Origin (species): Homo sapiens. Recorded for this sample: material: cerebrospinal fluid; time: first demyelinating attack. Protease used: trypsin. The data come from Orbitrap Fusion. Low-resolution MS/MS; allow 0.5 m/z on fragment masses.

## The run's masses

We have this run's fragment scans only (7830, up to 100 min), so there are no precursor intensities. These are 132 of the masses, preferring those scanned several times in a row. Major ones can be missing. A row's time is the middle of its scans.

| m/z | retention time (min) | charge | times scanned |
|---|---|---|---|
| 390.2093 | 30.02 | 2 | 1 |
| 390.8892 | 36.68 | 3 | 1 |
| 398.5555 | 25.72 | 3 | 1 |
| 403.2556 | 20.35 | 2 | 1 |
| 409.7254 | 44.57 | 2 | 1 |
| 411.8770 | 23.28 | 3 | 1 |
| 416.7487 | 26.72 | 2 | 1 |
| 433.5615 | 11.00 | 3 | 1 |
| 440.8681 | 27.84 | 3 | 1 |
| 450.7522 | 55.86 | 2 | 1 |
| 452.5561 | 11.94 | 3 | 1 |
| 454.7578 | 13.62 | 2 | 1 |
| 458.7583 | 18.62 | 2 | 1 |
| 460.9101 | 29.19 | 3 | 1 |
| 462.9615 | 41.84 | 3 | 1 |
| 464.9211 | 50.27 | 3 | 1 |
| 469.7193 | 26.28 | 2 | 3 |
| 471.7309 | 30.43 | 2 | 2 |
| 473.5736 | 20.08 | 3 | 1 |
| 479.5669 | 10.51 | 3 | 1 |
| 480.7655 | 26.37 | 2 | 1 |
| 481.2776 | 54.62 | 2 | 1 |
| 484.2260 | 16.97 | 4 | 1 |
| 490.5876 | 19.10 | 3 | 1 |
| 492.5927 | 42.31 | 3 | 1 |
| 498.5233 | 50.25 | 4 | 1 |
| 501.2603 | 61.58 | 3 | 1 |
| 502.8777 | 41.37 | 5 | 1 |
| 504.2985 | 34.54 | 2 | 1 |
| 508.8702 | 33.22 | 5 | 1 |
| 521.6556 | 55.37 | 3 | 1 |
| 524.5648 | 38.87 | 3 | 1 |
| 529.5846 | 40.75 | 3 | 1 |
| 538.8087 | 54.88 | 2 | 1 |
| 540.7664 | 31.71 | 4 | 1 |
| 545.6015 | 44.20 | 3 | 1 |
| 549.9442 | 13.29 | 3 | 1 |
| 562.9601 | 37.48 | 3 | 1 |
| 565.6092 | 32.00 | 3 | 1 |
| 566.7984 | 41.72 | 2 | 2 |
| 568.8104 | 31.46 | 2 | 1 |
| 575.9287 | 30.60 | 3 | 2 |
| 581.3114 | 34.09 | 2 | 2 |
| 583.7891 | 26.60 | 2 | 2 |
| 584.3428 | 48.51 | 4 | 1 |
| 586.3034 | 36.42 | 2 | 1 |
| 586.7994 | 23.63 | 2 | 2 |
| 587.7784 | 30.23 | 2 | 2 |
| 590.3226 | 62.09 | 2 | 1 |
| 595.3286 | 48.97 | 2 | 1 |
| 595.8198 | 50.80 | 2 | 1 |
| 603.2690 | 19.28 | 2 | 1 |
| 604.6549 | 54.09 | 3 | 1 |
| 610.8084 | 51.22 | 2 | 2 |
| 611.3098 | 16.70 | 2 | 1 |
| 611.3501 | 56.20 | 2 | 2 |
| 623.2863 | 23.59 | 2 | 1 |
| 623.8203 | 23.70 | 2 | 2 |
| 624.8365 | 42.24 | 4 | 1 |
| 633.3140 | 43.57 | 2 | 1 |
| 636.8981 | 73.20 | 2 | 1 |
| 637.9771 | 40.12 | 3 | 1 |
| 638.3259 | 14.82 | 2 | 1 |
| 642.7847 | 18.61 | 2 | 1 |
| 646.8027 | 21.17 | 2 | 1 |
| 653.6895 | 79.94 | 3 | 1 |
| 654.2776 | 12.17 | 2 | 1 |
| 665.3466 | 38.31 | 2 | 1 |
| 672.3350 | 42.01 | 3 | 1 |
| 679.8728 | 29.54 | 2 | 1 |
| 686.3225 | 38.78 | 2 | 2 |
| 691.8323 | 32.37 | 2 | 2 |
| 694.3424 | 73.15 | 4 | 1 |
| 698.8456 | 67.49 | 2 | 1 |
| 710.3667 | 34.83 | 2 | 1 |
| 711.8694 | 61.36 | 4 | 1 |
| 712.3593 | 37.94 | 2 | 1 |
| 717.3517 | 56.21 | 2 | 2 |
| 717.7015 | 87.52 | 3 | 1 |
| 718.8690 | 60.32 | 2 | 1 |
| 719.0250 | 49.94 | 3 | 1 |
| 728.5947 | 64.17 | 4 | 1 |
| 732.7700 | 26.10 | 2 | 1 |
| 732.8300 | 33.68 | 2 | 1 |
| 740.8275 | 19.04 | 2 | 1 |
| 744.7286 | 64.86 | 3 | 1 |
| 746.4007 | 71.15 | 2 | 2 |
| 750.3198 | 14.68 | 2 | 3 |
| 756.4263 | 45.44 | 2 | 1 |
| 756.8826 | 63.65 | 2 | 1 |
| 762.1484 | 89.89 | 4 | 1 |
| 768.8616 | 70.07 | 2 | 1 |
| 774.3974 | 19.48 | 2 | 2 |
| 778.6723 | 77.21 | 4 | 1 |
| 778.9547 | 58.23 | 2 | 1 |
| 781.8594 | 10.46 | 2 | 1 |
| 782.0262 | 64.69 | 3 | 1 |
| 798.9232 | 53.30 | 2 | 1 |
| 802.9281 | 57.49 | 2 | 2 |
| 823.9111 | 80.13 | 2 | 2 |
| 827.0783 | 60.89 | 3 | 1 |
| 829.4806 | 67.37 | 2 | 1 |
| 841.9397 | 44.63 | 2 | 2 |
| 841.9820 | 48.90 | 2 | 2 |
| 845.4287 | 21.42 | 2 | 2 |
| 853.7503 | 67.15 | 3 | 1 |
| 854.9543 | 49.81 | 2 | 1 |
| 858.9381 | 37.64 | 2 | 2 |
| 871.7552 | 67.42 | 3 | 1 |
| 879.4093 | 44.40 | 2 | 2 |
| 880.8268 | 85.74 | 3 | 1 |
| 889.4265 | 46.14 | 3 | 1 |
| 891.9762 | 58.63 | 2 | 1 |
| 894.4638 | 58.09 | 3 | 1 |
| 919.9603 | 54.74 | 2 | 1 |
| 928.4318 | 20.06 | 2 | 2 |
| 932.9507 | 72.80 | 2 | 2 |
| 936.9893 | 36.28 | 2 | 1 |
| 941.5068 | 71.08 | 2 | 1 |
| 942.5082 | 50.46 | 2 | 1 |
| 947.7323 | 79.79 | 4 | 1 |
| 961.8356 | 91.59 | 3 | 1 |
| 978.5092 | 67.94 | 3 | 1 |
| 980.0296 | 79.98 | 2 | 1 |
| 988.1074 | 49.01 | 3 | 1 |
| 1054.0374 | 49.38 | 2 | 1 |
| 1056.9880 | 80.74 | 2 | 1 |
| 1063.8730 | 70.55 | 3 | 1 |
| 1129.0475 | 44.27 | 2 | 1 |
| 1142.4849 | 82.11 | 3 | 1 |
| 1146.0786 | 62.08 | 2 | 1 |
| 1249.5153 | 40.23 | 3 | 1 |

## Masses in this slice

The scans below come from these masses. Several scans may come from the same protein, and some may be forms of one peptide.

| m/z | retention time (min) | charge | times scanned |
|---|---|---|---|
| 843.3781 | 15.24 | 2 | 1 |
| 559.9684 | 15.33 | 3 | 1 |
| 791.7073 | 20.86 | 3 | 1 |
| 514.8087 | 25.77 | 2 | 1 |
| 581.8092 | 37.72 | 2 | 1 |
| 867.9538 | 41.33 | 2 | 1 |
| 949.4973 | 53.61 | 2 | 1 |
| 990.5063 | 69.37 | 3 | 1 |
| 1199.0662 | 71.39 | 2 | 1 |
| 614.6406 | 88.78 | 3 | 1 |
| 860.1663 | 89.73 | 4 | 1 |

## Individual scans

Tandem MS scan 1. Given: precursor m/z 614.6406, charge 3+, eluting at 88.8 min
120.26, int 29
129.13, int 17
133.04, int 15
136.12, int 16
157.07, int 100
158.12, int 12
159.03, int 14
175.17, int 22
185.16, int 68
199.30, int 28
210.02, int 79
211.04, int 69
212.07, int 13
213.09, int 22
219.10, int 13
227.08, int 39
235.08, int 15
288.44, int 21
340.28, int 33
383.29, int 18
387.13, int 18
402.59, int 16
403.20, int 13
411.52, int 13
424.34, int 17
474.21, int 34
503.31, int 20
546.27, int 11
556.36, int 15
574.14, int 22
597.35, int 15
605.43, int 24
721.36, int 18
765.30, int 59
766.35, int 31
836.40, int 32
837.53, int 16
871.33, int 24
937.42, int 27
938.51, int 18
Candidates, best first: {"ALPELYAFTAC[Carbamidomethyl]MWLR": "secure"}
From: Neuronal pentraxin receptor (NPTXR, O95502)
Matched peaks: 120.26: imm F, 136.12: imm Y, 157.07: a2 or y1-18, 159.03: imm W, 175.17: y1, 185.16: b2, 288.44: y2, 383.29: y5^2 or a4, 474.21: y3, 605.43: y4, 765.30: y5, 766.35: y5 M+1, 836.40: y6, 837.53: y6 M+1, 937.42: y7, 938.51: y7 M+1

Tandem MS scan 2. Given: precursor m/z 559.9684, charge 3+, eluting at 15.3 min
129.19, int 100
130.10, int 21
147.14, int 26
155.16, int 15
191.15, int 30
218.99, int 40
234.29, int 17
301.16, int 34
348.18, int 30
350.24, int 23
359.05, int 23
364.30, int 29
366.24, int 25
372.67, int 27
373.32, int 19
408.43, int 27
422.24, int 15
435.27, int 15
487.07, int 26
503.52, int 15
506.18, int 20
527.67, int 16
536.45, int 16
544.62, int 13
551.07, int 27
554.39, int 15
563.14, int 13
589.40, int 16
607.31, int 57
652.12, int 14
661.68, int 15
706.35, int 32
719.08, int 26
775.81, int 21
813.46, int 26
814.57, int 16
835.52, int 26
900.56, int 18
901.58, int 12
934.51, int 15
Candidates, best first: {"KLDHLHVEVTASNSK": "secure"}
From: Inter-alpha-trypsin inhibitor heavy chain H5 (ITIH5, Q86UX2)
Matched peaks: 129.19: y1-18, 147.14: y1, 234.29: y2, 348.18: y3, 372.67: b6^2, 422.24: b7^2, 435.27: y4, 487.07: b8^2, 506.18: y5, 536.45: y10^2 or b9^2, 589.40: b5-18 or y6-18, 607.31: y6 or b5, 661.68: y12^2, 706.35: y7, 719.08: y13^2, 775.81: y14^2, 835.52: y8, 934.51: y9

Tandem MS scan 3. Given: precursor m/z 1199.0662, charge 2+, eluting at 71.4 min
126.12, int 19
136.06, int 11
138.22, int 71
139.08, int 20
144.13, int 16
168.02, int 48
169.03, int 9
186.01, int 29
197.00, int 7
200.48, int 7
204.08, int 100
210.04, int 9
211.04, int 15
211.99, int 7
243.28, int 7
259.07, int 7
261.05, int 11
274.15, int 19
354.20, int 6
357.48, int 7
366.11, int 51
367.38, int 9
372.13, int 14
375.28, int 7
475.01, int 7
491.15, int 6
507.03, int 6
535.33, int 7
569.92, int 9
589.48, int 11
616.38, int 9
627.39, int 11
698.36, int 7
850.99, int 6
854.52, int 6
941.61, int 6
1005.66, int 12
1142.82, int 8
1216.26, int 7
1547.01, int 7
Candidates, best first: {"EEIYFLNTNNAFSGVATYTDK": "probable"}
From: Cartilage acidic protein 1 (CRTAC1, Q9NQ79)
Matched peaks: 136.06: imm Y, 259.07: b2, 354.20: b3-18, 372.13: b3, 535.33: b4, 627.39: y5, 698.36: y6, 854.52: y8, 941.61: y9

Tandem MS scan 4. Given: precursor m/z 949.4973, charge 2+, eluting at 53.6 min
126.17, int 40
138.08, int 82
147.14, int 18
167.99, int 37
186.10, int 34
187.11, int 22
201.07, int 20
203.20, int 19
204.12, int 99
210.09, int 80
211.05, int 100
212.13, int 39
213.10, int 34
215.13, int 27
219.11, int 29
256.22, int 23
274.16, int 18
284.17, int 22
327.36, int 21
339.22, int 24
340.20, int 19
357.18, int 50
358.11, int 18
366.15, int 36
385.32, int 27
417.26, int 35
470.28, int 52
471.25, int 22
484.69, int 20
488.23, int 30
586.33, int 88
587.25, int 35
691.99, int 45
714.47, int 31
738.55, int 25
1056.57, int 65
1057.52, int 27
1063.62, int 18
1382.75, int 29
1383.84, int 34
Candidates, best first: {"EDENLVINEVINSPKGK": "favoured", "GGATALMDAAEKGHVEVLK at M+1": "outside chance"}
More than one peptide fits the precursor and some of the fragments.
From: N-acetyltransferase ESCO1 (ESCO1, Q5FWF5), if the peptide is right
Matched peaks under the best match: 147.14: y1, 186.10: y2-18, 204.12: y2, 470.28: b4-18, 488.23: b4, 1056.57: b9, 1057.52: b9 M+1, 1382.75: b12

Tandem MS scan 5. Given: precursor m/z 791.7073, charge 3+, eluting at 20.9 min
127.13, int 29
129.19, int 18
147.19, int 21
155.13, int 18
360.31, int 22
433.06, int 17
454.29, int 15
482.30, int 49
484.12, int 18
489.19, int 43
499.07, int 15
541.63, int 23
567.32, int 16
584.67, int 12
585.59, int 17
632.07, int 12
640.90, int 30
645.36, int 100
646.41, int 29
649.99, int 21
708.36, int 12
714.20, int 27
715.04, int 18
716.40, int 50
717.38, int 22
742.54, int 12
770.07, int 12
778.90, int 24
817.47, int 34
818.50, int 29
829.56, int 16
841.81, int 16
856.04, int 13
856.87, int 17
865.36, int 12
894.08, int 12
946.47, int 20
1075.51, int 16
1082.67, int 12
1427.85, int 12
Candidates, best first: {"KSEHPESSLSSEEETAGVENVK": "secure"}
From: Receptor-type tyrosine-protein phosphatase N2 (PTPRN2, Q92932)
Matched peaks: 129.19: y1-18, 147.19: y1, 360.31: y3, 454.29: a4, 482.30: b4, 489.19: y4, 541.63: b10^2, 585.59: b11^2, 640.90: b12-18^2, 645.36: y6, 649.99: b12^2, 708.36: b6, 714.20: b13^2 or y20-18^3, 716.40: y7, 717.38: y7 M+1, 770.07: b14-18^2, 778.90: b14^2, 817.47: y8, 829.56: b15^2, 856.04: b16-18^2, 865.36: b8-17 or b16^2, 946.47: y9, 1075.51: y10, 1082.67: b10

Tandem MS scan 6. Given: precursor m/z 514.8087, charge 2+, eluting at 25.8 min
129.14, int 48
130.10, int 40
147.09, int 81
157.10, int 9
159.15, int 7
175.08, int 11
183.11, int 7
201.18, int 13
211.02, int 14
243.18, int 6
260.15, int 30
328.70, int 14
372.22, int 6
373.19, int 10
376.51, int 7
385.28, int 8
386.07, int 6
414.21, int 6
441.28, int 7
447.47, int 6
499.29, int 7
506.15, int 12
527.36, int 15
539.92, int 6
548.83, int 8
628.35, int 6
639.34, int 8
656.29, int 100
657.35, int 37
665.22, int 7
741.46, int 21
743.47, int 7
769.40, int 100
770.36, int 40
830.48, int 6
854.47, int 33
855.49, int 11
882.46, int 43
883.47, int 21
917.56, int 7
Candidates, best first: {"RQ[Deamidated]GALELIK": "probable"}
From: Complement C3 (C3, P01024)
Matched peaks: 129.14: a1, 147.09: y1, 243.18: y2-17, 260.15: y2, 328.70: b6^2, 372.22: y7^2, 373.19: y3, 385.28: b7^2, 414.21: b4, 499.29: a5, 527.36: b5, 628.35: a6, 639.34: b6-17, 656.29: b6, 657.35: b6 M+1, 741.46: a7, 743.47: y7, 769.40: b7, 770.36: b7 M+1, 882.46: b8, 883.47: b8 M+1

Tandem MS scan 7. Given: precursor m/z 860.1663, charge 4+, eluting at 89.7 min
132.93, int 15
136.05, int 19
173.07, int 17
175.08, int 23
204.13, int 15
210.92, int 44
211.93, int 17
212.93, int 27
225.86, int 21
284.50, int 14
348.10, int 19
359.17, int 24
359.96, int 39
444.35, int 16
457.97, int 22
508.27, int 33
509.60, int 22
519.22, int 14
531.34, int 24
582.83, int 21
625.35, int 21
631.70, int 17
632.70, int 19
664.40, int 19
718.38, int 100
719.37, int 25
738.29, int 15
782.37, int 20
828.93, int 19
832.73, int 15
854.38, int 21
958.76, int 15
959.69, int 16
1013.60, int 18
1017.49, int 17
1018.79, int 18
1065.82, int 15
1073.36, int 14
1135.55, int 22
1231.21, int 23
Candidates, best first: {"GTGGVVTDFDGDGM[Oxidation]LDLILSHGESMAQPLSVFR": "uncertain", "GTGGVVTDFDGDGMLDLILSHGESM[Oxidation]AQPLSVFR": "outside chance"}
Positional isomers that this scan does not fully resolve.
From: Cartilage acidic protein 1 (CRTAC1, Q9NQ79), if the peptide is right
Matched peaks under the best match: 175.08: y1, 210.92: y3^2, 359.96: y6^2, 508.27: y4, 632.70: y11^2, 718.38: y6, 719.37: y6 M+1, 1135.55: y10

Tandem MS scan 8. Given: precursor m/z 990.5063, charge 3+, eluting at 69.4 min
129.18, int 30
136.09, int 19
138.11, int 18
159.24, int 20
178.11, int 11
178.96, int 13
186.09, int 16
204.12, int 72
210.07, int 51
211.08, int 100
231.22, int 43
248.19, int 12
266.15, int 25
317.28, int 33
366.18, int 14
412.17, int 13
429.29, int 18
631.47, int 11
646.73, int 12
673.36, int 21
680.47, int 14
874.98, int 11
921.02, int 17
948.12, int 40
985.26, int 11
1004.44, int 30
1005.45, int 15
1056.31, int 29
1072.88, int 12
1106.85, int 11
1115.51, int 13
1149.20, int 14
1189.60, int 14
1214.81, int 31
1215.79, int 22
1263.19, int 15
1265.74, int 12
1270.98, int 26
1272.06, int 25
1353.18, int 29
Candidates, best first: {"KHYLMWGLSSDFWGEKPNLSYIIGK": "probable"}
From: Complement C3 (C3, P01024)
Matched peaks: 129.18: y1-18, 136.09: imm Y, 186.09: y2-18, 204.12: y2, 248.19: b2-18, 266.15: b2, 317.28: y3, 412.17: b3-17, 429.29: b3, 631.47: y11^2, 673.36: b5, 680.47: y6, 874.98: y15-18^2, 948.12: y24^3, 1004.44: y9, 1005.45: y9 M+1, 1056.31: y19^2, 1149.20: y20^2, 1214.81: y21^2, 1270.98: b21^2 or y22^2

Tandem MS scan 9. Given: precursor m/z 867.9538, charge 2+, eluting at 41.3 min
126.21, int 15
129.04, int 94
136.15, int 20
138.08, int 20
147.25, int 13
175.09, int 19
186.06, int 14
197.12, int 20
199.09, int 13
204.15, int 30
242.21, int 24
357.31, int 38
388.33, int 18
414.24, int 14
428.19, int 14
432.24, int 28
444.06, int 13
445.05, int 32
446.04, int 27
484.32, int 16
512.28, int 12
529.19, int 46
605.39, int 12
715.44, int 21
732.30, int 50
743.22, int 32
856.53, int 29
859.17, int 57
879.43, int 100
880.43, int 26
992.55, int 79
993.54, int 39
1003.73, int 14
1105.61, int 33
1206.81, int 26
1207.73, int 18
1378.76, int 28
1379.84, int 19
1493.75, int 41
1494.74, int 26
Candidates, best first: {"KIDGDTIIFSNVQER": "secure"}
From: Neuronal cell adhesion molecule (NRCAM, Q92823)
Matched peaks: 175.09: y1, 242.21: b2, 357.31: b3, 414.24: b4, 432.24: y3, 512.28: b5-17, 529.19: b5, 715.44: a7 or y6-17, 732.30: y6, 856.53: b8, 859.17: p-18^2, 879.43: y7, 880.43: y7 M+1, 992.55: y8, 993.54: y8 M+1, 1105.61: y9, 1206.81: y10, 1207.73: y10 M+1, 1378.76: y12, 1379.84: y12 M+1, 1493.75: y13, 1494.74: y13 M+1

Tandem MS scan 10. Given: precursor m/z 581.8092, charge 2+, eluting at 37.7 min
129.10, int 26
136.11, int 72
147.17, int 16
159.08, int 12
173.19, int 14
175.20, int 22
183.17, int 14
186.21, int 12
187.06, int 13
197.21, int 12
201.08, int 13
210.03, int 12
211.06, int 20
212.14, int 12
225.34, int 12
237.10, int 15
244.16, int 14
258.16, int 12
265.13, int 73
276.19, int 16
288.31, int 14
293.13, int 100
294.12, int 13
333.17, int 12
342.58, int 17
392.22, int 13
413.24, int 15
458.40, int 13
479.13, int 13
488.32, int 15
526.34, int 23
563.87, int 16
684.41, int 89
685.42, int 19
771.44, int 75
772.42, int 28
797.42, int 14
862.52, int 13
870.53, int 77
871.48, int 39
Candidates, best first: {"YEVSPVALQ[Deamidated]R": "probable"}
From: Receptor-type tyrosine-protein phosphatase N2 (PTPRN2, Q92932)
Matched peaks: 175.20: y1, 265.13: a2, 293.13: b2, 392.22: b3, 479.13: b4, 488.32: y4, 684.41: y6, 685.42: y6 M+1, 771.44: y7, 772.42: y7 M+1, 870.53: y8, 871.48: y8 M+1

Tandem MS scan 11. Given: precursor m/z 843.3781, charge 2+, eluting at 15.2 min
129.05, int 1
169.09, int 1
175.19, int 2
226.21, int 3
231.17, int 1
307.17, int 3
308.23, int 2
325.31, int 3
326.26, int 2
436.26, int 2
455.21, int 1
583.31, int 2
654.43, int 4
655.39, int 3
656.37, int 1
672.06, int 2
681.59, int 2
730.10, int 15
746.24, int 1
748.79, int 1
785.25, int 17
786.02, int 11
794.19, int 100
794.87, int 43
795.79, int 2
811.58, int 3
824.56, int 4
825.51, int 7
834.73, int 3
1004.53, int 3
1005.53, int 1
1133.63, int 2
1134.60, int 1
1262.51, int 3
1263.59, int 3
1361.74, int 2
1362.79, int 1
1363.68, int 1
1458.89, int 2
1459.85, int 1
Candidates, best first: {"ETILC[Carbamidomethyl]SSDKTDM[Oxidation]NR": "probable"}
From: Calsyntenin-1 (CLSTN1, O94985)
Matched peaks: 175.19: y1, 231.17: b2, 436.26: y3

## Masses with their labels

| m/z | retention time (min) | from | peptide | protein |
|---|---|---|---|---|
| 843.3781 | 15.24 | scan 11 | ETILC[Carbamidomethyl]SSDKTDM[Oxidation]NR | CLSTN1 |
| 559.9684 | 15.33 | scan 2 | KLDHLHVEVTASNSK | ITIH5 |
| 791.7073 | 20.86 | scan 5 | KSEHPESSLSSEEETAGVENVK | PTPRN2 |
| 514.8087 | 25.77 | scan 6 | RQ[Deamidated]GALELIK | C3 |
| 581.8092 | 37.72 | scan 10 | YEVSPVALQ[Deamidated]R | PTPRN2 |
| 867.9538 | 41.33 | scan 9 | KIDGDTIIFSNVQER | NRCAM |
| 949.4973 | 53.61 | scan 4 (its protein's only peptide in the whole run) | EDENLVINEVINSPKGK (uncertain) | ESCO1, if the peptide is right (rests on one peptide) |
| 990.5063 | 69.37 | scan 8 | KHYLMWGLSSDFWGEKPNLSYIIGK | C3 |
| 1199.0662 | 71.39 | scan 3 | EEIYFLNTNNAFSGVATYTDK | CRTAC1 |
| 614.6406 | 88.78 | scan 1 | ALPELYAFTAC[Carbamidomethyl]MWLR | NPTXR |
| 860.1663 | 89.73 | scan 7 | GTGGVVTDFDGDGM[Oxidation]LDLILSHGESMAQPLSVFR (only a guess) | CRTAC1, if the peptide is right |

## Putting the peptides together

- Scans 5 and 10: 2 peptides of Receptor-type tyrosine-protein phosphatase N2 (PTPRN2, Q92932). These scans cover residues 72-81 and 427-448 of its 1015 residues.
- Scans 6 and 8: 2 peptides of Complement C3 (C3, P01024). These scans cover residues 1042-1050 and 1600-1624 of its 1663 residues.